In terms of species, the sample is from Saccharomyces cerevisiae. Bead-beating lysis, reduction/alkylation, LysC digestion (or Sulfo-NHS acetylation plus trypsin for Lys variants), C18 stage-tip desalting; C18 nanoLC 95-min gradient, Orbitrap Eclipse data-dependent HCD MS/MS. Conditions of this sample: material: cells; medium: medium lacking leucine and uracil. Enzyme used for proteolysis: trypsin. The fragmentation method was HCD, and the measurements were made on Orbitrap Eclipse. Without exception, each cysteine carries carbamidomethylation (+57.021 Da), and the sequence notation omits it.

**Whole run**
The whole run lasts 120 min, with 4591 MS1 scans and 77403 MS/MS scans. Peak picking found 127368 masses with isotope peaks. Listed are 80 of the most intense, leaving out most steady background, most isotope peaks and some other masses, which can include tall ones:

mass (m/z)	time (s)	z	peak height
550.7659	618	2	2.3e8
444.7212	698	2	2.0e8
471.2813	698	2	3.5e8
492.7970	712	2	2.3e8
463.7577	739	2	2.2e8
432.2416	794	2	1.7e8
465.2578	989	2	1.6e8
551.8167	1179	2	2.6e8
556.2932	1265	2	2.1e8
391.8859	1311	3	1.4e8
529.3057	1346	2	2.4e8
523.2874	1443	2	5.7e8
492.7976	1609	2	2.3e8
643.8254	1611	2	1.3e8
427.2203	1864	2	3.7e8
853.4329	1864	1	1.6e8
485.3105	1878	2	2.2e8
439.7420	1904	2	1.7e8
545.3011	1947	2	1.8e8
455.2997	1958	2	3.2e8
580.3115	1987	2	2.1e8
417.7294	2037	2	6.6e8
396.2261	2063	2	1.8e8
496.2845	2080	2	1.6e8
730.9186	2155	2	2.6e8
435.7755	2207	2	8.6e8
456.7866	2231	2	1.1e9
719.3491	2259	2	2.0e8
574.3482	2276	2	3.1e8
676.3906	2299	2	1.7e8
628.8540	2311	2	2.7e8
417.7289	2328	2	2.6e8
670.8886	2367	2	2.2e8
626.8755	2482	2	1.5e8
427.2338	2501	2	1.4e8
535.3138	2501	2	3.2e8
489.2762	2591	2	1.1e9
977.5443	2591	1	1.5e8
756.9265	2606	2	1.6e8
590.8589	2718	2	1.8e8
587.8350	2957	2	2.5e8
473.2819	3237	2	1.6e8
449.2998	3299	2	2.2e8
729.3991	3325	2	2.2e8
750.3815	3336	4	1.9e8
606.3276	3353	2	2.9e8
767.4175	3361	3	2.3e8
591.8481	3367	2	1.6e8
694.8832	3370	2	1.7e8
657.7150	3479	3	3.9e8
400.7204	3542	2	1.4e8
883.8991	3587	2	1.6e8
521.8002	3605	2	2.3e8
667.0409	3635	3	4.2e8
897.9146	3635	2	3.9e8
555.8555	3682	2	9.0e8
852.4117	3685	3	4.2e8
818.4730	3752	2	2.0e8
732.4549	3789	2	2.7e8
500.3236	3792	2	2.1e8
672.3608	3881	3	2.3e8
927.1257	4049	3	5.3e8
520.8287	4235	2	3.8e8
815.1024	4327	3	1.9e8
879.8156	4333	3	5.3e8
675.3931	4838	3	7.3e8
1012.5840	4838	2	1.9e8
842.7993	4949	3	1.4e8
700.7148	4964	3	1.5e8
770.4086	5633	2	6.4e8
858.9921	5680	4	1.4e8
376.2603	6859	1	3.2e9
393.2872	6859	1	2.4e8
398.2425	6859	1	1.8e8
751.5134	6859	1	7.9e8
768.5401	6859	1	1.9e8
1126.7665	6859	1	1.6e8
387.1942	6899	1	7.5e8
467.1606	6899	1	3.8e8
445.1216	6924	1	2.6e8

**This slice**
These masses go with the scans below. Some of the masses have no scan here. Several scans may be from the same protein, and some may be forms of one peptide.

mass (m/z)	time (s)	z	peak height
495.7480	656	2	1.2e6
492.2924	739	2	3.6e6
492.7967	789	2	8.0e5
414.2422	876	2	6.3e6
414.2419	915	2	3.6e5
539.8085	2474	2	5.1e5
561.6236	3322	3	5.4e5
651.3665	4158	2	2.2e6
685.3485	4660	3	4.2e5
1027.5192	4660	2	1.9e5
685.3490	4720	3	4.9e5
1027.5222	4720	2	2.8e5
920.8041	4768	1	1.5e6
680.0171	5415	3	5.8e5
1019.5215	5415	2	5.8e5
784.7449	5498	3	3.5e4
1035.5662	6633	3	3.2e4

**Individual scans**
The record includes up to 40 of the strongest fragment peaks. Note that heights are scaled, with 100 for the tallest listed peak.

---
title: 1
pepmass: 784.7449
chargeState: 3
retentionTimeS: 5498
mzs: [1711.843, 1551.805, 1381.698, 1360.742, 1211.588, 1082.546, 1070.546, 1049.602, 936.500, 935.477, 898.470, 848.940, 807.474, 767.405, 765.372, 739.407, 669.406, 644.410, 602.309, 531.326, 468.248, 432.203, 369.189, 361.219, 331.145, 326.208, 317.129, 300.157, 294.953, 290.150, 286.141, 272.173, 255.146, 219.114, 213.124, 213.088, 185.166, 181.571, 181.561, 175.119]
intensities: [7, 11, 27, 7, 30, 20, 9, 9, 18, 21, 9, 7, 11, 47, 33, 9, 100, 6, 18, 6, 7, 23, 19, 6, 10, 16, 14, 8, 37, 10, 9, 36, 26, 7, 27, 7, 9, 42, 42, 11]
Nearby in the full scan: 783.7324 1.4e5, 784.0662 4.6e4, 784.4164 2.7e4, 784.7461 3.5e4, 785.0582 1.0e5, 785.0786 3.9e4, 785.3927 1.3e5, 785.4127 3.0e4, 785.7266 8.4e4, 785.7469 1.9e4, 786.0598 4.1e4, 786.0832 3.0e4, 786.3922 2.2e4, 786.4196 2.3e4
Likeliest peptide: AFALSDSSVNPDVIEYLK[Acetyl]SVR [fairly high]
Source protein: Pre-mRNA-splicing factor BRR1 (BRR1, Q99177)
Peak identities: 175.119 is y1, 219.114 is b2, 290.150 is b3, 361.219 is y3, 531.326 is y4, 644.410 is y5, 807.474 is y6, 1049.602 is y8, 1360.742 is y11

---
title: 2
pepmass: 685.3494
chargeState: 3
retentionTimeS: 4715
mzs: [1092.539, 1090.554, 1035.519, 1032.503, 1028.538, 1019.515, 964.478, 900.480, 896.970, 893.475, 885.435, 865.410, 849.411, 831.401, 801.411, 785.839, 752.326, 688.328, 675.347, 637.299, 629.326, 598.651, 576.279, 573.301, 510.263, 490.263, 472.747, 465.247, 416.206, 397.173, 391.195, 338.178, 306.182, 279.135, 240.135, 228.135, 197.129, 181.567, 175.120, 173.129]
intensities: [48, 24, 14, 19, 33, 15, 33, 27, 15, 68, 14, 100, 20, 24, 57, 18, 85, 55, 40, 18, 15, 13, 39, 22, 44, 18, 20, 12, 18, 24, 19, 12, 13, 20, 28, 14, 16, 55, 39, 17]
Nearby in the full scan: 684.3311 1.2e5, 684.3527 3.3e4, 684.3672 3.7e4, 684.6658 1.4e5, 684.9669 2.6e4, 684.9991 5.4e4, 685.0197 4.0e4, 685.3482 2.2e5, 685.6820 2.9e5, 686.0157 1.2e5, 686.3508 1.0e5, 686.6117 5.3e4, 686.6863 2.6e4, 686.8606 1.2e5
Likeliest peptide: [Acetyl]-KYNQVSSLGAVLDM[Oxidation]VTDR [low]; or K[Acetyl]YNQVSSLGAVLDM[Oxidation]VTDR [low]
Source protein: CDP-diacylglycerol--inositol 3-phosphatidyltransferase (PIS1, P06197)
Peak identities, assuming the first: 175.120 is y1, 228.135 is internal QV, 306.182 is a2, 338.178 is b5^2, 391.195 is y3, 416.206 is b7-H2O^2, 472.747 is b8-H2O^2, 490.263 is y4, 510.263 is b9^2, 573.301 is y5-CH4SO, 576.279 is b4, 637.299 is y5, 675.347 is b5, 688.328 is y6-CH4SO, 752.326 is y6, 801.411 is y7-CH4SO, 831.401 is b7-H2O, 849.411 is b7, 865.410 is y7, 900.480 is y8-CH4SO, 964.478 is y8, 1019.515 is b9, 1028.538 is y10-CH4SO, 1035.519 is y9, 1090.554 is b10, 1092.539 is y10

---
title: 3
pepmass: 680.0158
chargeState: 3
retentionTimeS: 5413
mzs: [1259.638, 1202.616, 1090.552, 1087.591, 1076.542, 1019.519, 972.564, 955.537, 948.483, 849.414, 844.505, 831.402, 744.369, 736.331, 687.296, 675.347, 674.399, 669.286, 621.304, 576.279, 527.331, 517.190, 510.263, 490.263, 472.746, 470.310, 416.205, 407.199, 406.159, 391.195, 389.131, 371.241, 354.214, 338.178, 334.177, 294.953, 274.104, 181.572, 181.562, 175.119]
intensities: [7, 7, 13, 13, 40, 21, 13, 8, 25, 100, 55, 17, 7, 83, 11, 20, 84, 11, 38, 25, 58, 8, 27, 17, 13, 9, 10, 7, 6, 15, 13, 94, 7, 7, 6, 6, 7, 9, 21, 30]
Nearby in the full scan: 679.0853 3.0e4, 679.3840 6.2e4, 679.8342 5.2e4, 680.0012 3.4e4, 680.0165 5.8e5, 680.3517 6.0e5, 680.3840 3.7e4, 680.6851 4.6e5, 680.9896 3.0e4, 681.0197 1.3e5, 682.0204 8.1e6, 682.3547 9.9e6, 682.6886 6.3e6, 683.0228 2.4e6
Likeliest peptide: K[Acetyl]YNQVSSLGAVLDMVTDR [fairly high]
Source protein: CDP-diacylglycerol--inositol 3-phosphatidyltransferase (PIS1, P06197)
Peak identities: 175.119 is y1, 334.177 is b2, 338.178 is b5^2, 391.195 is y3, 416.205 is b7-H2O^2, 472.746 is b8-H2O^2, 490.263 is y4, 510.263 is b9^2, 576.279 is b4, 621.304 is y5, 675.347 is b5, 736.331 is y6, 744.369 is b6-H2O, 831.402 is b7-H2O, 849.414 is b7, 948.483 is y8, 1019.519 is b9, 1076.542 is y10, 1090.552 is b10, 1259.638 is y12-NH3

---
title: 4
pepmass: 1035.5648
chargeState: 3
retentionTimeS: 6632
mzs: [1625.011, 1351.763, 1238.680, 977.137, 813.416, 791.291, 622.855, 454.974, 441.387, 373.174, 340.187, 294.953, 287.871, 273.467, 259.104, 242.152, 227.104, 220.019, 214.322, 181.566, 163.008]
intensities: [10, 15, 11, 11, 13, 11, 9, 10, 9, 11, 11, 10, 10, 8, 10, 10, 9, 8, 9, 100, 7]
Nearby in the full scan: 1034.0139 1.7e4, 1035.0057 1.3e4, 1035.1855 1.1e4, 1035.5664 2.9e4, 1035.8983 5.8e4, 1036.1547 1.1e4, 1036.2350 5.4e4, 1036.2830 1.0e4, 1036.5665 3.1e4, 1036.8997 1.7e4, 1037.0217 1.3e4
Likeliest peptide: none found

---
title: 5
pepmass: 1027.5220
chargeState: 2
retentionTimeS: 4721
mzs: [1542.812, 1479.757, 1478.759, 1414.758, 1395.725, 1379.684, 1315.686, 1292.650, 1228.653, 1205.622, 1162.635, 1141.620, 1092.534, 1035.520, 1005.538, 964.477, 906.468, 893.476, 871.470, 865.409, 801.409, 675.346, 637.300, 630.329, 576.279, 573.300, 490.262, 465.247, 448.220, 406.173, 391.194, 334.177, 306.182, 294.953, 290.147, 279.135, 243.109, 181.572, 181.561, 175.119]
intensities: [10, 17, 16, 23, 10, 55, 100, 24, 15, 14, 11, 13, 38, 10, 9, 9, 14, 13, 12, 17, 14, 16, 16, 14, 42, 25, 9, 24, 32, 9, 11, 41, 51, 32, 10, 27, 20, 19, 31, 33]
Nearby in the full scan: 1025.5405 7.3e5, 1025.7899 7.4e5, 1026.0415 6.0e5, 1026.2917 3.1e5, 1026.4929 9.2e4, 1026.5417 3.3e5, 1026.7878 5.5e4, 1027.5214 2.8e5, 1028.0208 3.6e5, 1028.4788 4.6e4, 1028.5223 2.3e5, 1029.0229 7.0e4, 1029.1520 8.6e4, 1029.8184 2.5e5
Relative to scan 3, this peptide measures about 16.00 Da heavier. Recurring here: that scan's b2, b4, b5, y1, y3 and y4. Shifted by that mass: that scan's y5 to 637.300, y8 to 964.477, y10 to 1092.534.
Likeliest peptide: K[Acetyl]YNQVSSLGAVLDM[Oxidation]VTDR [high]
Source protein: CDP-diacylglycerol--inositol 3-phosphatidyltransferase (PIS1, P06197)
Peak identities: 175.119 is y1, 243.109 is internal NQ, 290.147 is y2, 306.182 is a2, 334.177 is b2, 391.194 is y3, 406.173 is internal YNQ, 448.220 is b3, 490.262 is y4, 573.300 is y5-CH4SO, 576.279 is b4, 637.300 is y5, 675.346 is b5, 801.409 is y7-CH4SO, 865.409 is y7, 964.477 is y8, 1035.520 is y9, 1092.534 is y10, 1141.620 is y11-CH4SO, 1205.622 is y11, 1228.653 is y12-CH4SO, 1292.650 is y12, 1315.686 is y13-CH4SO, 1379.684 is y13, 1414.758 is y14-CH4SO, 1478.759 is y14, 1479.757 is y14 M+1, 1542.812 is y15-CH4SO

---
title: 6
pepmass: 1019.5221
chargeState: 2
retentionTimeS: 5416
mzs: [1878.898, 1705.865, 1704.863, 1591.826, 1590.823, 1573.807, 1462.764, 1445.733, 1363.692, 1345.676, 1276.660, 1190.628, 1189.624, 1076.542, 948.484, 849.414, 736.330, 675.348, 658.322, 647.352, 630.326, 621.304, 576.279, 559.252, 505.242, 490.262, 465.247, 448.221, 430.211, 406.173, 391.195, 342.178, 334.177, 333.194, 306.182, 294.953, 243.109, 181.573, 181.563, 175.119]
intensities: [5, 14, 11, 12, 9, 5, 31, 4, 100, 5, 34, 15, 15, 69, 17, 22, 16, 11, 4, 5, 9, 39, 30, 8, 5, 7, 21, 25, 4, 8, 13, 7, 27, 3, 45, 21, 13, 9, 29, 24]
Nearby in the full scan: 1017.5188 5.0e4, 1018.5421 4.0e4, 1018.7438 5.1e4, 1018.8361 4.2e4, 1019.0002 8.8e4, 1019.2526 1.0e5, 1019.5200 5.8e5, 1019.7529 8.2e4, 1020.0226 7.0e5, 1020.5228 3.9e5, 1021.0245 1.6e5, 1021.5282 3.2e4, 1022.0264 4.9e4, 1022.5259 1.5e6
The same neutral mass as scan 3, at another charge and at about the same time. The peaks in common include that scan's b7, y1, y3, y4, y5, y6, y8 and y10.
Likeliest peptide: K[Acetyl]YNQVSSLGAVLDMVTDR [high]
Source protein: CDP-diacylglycerol--inositol 3-phosphatidyltransferase (PIS1, P06197)
Peak identities: 175.119 is y1, 243.109 is internal NQ, 306.182 is a2, 334.177 is b2, 342.178 is internal NQV, 391.195 is y3, 406.173 is internal YNQ, 430.211 is b3-H2O, 448.221 is b3, 490.262 is y4, 505.242 is internal YNQV, 559.252 is b4-NH3, 576.279 is b4, 621.304 is y5, 630.326 is y12-NH3^2, 647.352 is a5, 658.322 is b5-NH3, 675.348 is b5, 736.330 is y6, 849.414 is b7, 948.484 is y8, 1076.542 is y10, 1189.624 is b11, 1190.628 is b11 M+1, 1276.660 is y12, 1345.676 is y13-H2O, 1363.692 is y13, 1445.733 is y14-NH3, 1462.764 is y14, 1590.823 is y15, 1591.826 is y15 M+1, 1704.863 is y16, 1705.865 is y16 M+1

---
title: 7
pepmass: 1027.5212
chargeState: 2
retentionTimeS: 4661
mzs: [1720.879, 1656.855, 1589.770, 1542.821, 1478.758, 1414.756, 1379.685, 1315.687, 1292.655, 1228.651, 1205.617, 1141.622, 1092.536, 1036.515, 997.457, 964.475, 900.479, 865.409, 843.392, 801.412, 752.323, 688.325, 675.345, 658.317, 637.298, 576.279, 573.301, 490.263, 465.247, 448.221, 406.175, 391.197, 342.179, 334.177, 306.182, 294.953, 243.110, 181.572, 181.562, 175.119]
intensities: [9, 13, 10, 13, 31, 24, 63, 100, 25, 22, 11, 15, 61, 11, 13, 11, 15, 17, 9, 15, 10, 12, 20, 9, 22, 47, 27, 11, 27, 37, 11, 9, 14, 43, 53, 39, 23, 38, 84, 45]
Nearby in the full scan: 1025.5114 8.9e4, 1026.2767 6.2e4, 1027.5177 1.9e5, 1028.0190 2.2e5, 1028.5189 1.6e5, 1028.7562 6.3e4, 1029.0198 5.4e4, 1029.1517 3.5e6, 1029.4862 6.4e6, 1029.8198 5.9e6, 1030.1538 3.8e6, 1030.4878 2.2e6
Same precursor as scan 5. The peaks in common include scan 5's y5, y7, y8, y10, y11, y12, y13 and y14.
Likeliest peptide: K[Acetyl]YNQVSSLGAVLDM[Oxidation]VTDR [high]
Source protein: CDP-diacylglycerol--inositol 3-phosphatidyltransferase (PIS1, P06197)
Peak identities: 175.119 is y1, 243.110 is internal NQ, 306.182 is a2, 334.177 is b2, 342.179 is internal NQV, 391.197 is y3, 406.175 is internal YNQ, 448.221 is b3, 490.263 is y4, 573.301 is y5-CH4SO, 576.279 is b4, 637.298 is y5, 658.317 is b5-NH3, 675.345 is b5, 688.325 is y6-CH4SO, 752.323 is y6, 801.412 is y7-CH4SO, 865.409 is y7, 900.479 is y8-CH4SO, 964.475 is y8, 1092.536 is y10, 1141.622 is y11-CH4SO, 1205.617 is y11, 1228.651 is y12-CH4SO, 1292.655 is y12, 1315.687 is y13-CH4SO, 1379.685 is y13, 1414.756 is y14-CH4SO, 1478.758 is y14, 1542.821 is y15-CH4SO, 1656.855 is y16-CH4SO

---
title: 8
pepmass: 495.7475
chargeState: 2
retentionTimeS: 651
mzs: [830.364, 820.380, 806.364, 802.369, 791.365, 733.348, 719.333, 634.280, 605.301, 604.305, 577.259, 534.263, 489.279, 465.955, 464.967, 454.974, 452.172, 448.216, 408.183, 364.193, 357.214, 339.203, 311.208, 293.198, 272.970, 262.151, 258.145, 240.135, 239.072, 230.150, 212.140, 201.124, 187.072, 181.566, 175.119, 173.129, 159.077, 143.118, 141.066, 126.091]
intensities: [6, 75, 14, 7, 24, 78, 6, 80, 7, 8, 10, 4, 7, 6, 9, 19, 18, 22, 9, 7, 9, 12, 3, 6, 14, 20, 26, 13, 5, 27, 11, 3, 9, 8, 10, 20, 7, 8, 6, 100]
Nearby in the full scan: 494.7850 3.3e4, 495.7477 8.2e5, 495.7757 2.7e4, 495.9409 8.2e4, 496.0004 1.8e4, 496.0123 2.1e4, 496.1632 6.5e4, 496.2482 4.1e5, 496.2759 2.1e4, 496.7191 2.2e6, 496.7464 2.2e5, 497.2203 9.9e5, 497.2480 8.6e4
Likeliest peptide: K[Acetyl]SVGEGESR [high]
Source protein: CDP-diacylglycerol--inositol 3-phosphatidyltransferase (PIS1, P06197)
Peak identities: 126.091 is Imm-K(ac)-NH3, 143.118 is a1, 159.077 is internal GE-CO, 175.119 is y1, 187.072 is internal GE, 230.150 is a2, 240.135 is b2-H2O, 258.145 is b2, 262.151 is y2, 339.203 is b3-H2O, 357.214 is b3, 448.216 is y4, 577.259 is y5, 634.280 is y6, 733.348 is y7, 802.369 is y8-H2O, 820.380 is y8

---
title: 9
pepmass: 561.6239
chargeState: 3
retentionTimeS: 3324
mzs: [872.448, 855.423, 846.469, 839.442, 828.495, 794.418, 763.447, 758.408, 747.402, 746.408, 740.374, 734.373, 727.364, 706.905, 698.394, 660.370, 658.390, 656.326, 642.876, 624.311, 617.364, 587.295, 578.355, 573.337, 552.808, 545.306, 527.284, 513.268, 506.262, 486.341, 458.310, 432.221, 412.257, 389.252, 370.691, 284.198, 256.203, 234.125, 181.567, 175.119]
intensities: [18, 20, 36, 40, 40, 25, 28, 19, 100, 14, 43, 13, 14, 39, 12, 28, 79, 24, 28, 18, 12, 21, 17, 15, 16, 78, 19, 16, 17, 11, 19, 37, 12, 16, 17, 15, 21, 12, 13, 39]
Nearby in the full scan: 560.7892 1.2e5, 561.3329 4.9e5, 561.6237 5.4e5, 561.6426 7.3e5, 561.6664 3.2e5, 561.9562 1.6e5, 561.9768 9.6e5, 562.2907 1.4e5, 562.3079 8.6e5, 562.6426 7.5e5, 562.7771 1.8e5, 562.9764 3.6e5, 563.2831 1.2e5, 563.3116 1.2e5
Likeliest peptide: NFTDIQK[Acetyl]GLNTAYR [medium]; or [Acetyl]-NFTDIQKGLNTAYR [very low]
Source protein: 2-methoxy-6-polyprenyl-1,4-benzoquinol methylase, mitochondrial (COQ5, P49017)
Peak identities, assuming the first: 175.119 is y1, 234.125 is a2, 587.295 is b10^2, 624.311 is y5, 794.418 is y7

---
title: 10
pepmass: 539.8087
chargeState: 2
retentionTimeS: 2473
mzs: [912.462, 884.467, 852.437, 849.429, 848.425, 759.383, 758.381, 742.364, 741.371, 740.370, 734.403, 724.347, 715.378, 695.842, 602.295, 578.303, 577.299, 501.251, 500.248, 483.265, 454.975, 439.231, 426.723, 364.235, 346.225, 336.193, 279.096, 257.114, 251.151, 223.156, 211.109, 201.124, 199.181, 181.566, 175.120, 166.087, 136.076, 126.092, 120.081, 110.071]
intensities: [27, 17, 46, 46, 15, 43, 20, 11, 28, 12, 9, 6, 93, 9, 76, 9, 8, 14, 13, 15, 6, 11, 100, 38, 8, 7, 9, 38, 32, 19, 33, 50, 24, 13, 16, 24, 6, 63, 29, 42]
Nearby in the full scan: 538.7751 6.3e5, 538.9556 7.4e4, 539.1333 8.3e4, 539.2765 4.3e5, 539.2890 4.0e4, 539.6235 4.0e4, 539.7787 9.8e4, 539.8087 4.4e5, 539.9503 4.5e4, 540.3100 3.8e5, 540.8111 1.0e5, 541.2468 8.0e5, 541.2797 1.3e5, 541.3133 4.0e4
Likeliest peptide: LLHLYYTR [high]
Source protein: CDP-diacylglycerol--inositol 3-phosphatidyltransferase (PIS1, P06197)
Peak identities: 110.071 is Imm-H, 136.076 is Imm-Y, 175.120 is y1, 199.181 is a2, 223.156 is internal LH-CO, 251.151 is internal LH, 346.225 is b3-H2O, 364.235 is b3, 426.723 is y6^2, 439.231 is y3, 483.265 is y7^2, 602.295 is y4, 715.378 is y5, 852.437 is y6

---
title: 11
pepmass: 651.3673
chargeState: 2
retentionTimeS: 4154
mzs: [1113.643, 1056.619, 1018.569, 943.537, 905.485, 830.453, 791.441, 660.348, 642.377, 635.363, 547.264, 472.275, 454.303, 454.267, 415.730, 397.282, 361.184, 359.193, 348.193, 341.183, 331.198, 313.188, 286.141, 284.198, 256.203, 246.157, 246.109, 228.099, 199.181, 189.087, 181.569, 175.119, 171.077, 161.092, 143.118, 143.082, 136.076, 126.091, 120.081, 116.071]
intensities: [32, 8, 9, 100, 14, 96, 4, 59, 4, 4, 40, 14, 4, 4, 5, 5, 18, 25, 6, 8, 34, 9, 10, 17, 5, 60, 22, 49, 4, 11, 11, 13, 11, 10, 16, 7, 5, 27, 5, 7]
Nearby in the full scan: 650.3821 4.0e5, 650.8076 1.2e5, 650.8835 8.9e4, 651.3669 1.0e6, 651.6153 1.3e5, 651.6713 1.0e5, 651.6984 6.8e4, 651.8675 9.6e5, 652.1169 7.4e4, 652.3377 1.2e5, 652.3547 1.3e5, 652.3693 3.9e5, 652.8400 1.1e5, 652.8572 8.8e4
Likeliest peptide: STGIIK[Acetyl]LWDAR [high]
Source protein: Transcriptional modulator WTM1 (WTM1, Q12363)
Peak identities: 126.091 is Imm-K(ac)-NH3, 143.118 is Imm-K(ac), 161.092 is a2, 171.077 is b2-H2O, 175.119 is y1, 189.087 is b2, 228.099 is b3-H2O, 246.109 is b3, 246.157 is y2, 256.203 is internal IK[Acetyl]-CO, 284.198 is internal IK[Acetyl], 331.198 is a4, 341.183 is b4-H2O, 359.193 is b4, 361.184 is y3, 397.282 is internal IIK[Acetyl], 415.730 is y6^2, 454.267 is b5-H2O, 454.303 is internal GIIK[Acetyl], 472.275 is b5, 547.264 is y4, 642.377 is b6, 660.348 is y5, 830.453 is y6, 943.537 is y7, 1056.619 is y8, 1113.643 is y9

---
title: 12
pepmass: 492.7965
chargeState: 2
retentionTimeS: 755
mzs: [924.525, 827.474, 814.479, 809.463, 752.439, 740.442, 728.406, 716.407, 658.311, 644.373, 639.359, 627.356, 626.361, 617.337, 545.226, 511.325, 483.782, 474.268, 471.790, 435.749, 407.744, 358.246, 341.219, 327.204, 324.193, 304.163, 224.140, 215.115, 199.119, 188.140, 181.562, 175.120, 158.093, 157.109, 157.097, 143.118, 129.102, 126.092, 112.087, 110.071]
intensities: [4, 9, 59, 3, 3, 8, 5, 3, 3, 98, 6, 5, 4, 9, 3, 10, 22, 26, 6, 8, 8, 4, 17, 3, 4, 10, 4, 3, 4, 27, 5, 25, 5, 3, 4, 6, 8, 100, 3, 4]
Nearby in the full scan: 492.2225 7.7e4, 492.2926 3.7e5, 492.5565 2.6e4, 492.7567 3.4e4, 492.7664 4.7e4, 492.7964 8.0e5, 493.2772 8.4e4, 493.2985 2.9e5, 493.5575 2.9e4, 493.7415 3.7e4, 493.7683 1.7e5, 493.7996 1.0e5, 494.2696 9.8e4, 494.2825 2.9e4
Likeliest peptide: RSPK[Acetyl]QIGR as its M+1 isotope [high]
Source protein: Transcriptional modulator WTM1 (WTM1, Q12363)
Peak identities: 112.087 is Imm-R-NH3, 126.092 is Imm-K(ac)-NH3, 143.118 is Imm-K(ac), 157.109 is y1-H2O, 158.093 is y1-NH3, 175.120 is y1, 215.115 is y2-NH3, 483.782 is p-NH3^2, 626.361 is y5-NH3, 639.359 is b5, 740.442 is y6, 752.439 is b6, 809.463 is b7, 827.474 is y7

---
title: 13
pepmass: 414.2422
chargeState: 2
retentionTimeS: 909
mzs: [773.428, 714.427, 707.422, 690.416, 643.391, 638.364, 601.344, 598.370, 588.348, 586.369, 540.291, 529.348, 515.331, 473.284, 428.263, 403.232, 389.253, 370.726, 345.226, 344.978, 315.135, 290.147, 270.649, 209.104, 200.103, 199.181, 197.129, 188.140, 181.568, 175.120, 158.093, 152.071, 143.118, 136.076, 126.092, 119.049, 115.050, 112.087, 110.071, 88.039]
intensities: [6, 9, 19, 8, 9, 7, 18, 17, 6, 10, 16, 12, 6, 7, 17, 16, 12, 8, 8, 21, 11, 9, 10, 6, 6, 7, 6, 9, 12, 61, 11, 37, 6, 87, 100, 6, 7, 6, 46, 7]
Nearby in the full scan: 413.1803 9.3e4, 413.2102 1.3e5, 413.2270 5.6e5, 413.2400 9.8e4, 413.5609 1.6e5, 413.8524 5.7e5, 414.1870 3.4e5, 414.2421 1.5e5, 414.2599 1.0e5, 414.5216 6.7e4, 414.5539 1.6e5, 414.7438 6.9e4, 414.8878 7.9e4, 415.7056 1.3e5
Likeliest peptide: SPK[Acetyl]QIGR [high]
Source protein: Transcriptional modulator WTM1 (WTM1, Q12363)
Peak identities: 112.087 is Imm-R-NH3, 126.092 is Imm-K(ac)-NH3, 143.118 is Imm-K(ac), 158.093 is y1-NH3, 175.120 is y1, 345.226 is y3, 370.726 is y6^2, 473.284 is y4, 643.391 is y5

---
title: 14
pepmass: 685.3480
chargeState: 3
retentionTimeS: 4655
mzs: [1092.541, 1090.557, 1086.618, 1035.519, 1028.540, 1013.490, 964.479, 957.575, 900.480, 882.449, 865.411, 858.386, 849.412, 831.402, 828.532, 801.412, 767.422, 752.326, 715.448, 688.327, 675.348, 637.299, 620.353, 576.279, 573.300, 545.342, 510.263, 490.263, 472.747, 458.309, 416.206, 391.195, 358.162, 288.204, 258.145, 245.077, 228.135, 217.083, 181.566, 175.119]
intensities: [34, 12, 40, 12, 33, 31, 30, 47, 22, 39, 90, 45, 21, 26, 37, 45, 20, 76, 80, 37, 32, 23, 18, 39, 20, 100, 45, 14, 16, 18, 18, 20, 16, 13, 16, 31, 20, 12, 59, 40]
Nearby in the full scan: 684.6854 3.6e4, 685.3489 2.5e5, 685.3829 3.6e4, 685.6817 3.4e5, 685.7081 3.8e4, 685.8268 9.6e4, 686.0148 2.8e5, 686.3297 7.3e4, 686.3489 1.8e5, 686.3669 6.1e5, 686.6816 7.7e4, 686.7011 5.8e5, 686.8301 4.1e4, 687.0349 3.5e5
Same neutral mass as scan 7, in a different charge state and at about the same time. Shared peaks include scan 7's y1, y3, y4, y5, y6, y7, y8 and y10.
Likeliest peptide: K[Acetyl]YNQVSSLGAVLDM[Oxidation]VTDR [fairly high]; or [Acetyl]-KYNQVSSLGAVLDM[Oxidation]VTDR [very low]
Source protein: CDP-diacylglycerol--inositol 3-phosphatidyltransferase (PIS1, P06197)
Peak identities, assuming the first: 175.119 is y1, 217.083 is internal TD, 228.135 is internal QV, 258.145 is internal SLG, 391.195 is y3, 416.206 is b7-H2O^2, 472.747 is b8-H2O^2, 490.263 is y4, 510.263 is b9^2, 573.300 is y5-CH4SO, 576.279 is b4, 637.299 is y5, 675.348 is b5, 688.327 is y6-CH4SO, 752.326 is y6, 801.412 is y7-CH4SO, 831.402 is b7-H2O, 849.412 is b7, 865.411 is y7, 900.480 is y8-CH4SO, 964.479 is y8, 1028.540 is y10-CH4SO, 1035.519 is y9, 1090.557 is b10, 1092.541 is y10

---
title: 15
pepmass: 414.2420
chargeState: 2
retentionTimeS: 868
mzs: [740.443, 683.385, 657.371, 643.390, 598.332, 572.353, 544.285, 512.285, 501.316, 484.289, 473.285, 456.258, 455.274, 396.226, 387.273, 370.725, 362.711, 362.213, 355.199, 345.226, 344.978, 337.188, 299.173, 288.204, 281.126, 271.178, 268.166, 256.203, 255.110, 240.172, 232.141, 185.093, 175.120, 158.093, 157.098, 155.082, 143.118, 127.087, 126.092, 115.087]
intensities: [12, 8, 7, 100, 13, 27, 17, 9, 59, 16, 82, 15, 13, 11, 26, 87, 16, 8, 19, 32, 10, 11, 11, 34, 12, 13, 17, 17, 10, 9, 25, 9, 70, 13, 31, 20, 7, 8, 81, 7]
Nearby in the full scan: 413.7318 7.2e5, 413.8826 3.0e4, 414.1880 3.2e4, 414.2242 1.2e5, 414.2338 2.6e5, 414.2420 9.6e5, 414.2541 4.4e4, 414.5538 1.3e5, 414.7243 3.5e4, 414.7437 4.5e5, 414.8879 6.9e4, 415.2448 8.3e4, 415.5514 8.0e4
The same precursor as scan 13. Recurring here: that scan's y1, y3, y4, y5 and y6^2.
Likeliest peptide: SPK[Acetyl]QIGR [high]
Source protein: Transcriptional modulator WTM1 (WTM1, Q12363)
Peak identities: 126.092 is Imm-K(ac)-NH3, 143.118 is Imm-K(ac), 157.098 is a2, 158.093 is y1-NH3, 175.120 is y1, 185.093 is b2, 232.141 is y2, 240.172 is internal PK[Acetyl]-CO, 268.166 is internal PK[Acetyl], 271.178 is internal K[Acetyl]Q-CO, 299.173 is internal K[Acetyl]Q, 337.188 is b3-H2O, 345.226 is y3, 355.199 is b3, 362.213 is y6-NH3^2, 370.725 is y6^2, 396.226 is internal PK[Acetyl]Q, 455.274 is y4-H2O, 456.258 is y4-NH3, 473.285 is y4, 643.390 is y5, 740.443 is y6

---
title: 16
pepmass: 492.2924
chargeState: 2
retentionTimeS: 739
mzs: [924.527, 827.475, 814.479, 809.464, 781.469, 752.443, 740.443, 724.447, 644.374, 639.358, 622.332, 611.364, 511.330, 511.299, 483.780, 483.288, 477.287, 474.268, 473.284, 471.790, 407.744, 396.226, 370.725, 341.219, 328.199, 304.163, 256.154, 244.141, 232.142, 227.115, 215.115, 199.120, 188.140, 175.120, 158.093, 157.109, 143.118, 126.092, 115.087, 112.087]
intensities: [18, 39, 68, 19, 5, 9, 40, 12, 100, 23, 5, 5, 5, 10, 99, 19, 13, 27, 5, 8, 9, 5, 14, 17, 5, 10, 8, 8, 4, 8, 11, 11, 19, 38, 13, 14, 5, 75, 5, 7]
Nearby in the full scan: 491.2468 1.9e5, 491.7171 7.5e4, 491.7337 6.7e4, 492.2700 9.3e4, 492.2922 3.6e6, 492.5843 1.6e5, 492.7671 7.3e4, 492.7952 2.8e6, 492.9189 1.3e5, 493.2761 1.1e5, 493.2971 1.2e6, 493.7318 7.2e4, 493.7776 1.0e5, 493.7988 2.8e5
Against scan 13, this peptide measures about 156.10 Da heavier. Recurring here: that scan's y1, y4 and y6^2.
Likeliest peptide: RSPK[Acetyl]QIGR [high]
Source protein: Transcriptional modulator WTM1 (WTM1, Q12363)
Peak identities: 112.087 is Imm-R-NH3, 126.092 is Imm-K(ac)-NH3, 143.118 is Imm-K(ac), 157.109 is y1-H2O, 158.093 is y1-NH3, 175.120 is y1, 215.115 is y2-NH3, 227.115 is b2-NH3, 232.142 is y2, 244.141 is b2, 256.154 is b4^2, 328.199 is y3-NH3, 370.725 is y6^2, 396.226 is b7-H2O^2, 473.284 is y4, 483.288 is p-H2O^2, 483.780 is p-NH3^2, 511.299 is b4, 611.364 is a5, 622.332 is b5-NH3, 639.358 is b5, 724.447 is a6, 740.443 is y6, 752.443 is b6, 781.469 is a7, 809.464 is b7, 827.475 is y7

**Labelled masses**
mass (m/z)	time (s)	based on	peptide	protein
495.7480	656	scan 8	K[Acetyl]SVGEGESR	PIS1
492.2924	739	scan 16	RSPK[Acetyl]QIGR	WTM1
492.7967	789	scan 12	RSPK[Acetyl]QIGR as its M+1 isotope	WTM1
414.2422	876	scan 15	SPK[Acetyl]QIGR	WTM1
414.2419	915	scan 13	SPK[Acetyl]QIGR	WTM1
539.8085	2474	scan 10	LLHLYYTR	PIS1
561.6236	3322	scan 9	NFTDIQK[Acetyl]GLNTAYR (site uncertain)	COQ5
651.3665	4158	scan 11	STGIIK[Acetyl]LWDAR	WTM1
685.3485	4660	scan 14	K[Acetyl]YNQVSSLGAVLDM[Oxidation]VTDR (site uncertain)	PIS1
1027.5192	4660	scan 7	K[Acetyl]YNQVSSLGAVLDM[Oxidation]VTDR	PIS1
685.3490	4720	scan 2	[Acetyl]-KYNQVSSLGAVLDM[Oxidation]VTDR (site uncertain)	PIS1
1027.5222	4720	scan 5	K[Acetyl]YNQVSSLGAVLDM[Oxidation]VTDR	PIS1
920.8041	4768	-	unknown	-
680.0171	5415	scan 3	K[Acetyl]YNQVSSLGAVLDMVTDR	PIS1
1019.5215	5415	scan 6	K[Acetyl]YNQVSSLGAVLDMVTDR	PIS1
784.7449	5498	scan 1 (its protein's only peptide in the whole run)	AFALSDSSVNPDVIEYLK[Acetyl]SVR	BRR1 (rests on one peptide)
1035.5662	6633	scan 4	unknown	-

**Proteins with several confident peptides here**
- Scans 2, 3, 5, 6, 7, 8, 10 and 14: 3 peptides of CDP-diacylglycerol--inositol 3-phosphatidyltransferase (PIS1, P06197). These scans cover residues 65-82 and 130-146 of its 220 residues.
- Scans 11, 12, 13, 15 and 16: 3 peptides of Transcriptional modulator WTM1 (WTM1, Q12363). These scans cover residues 287-297 and 396-403 of its 437 residues.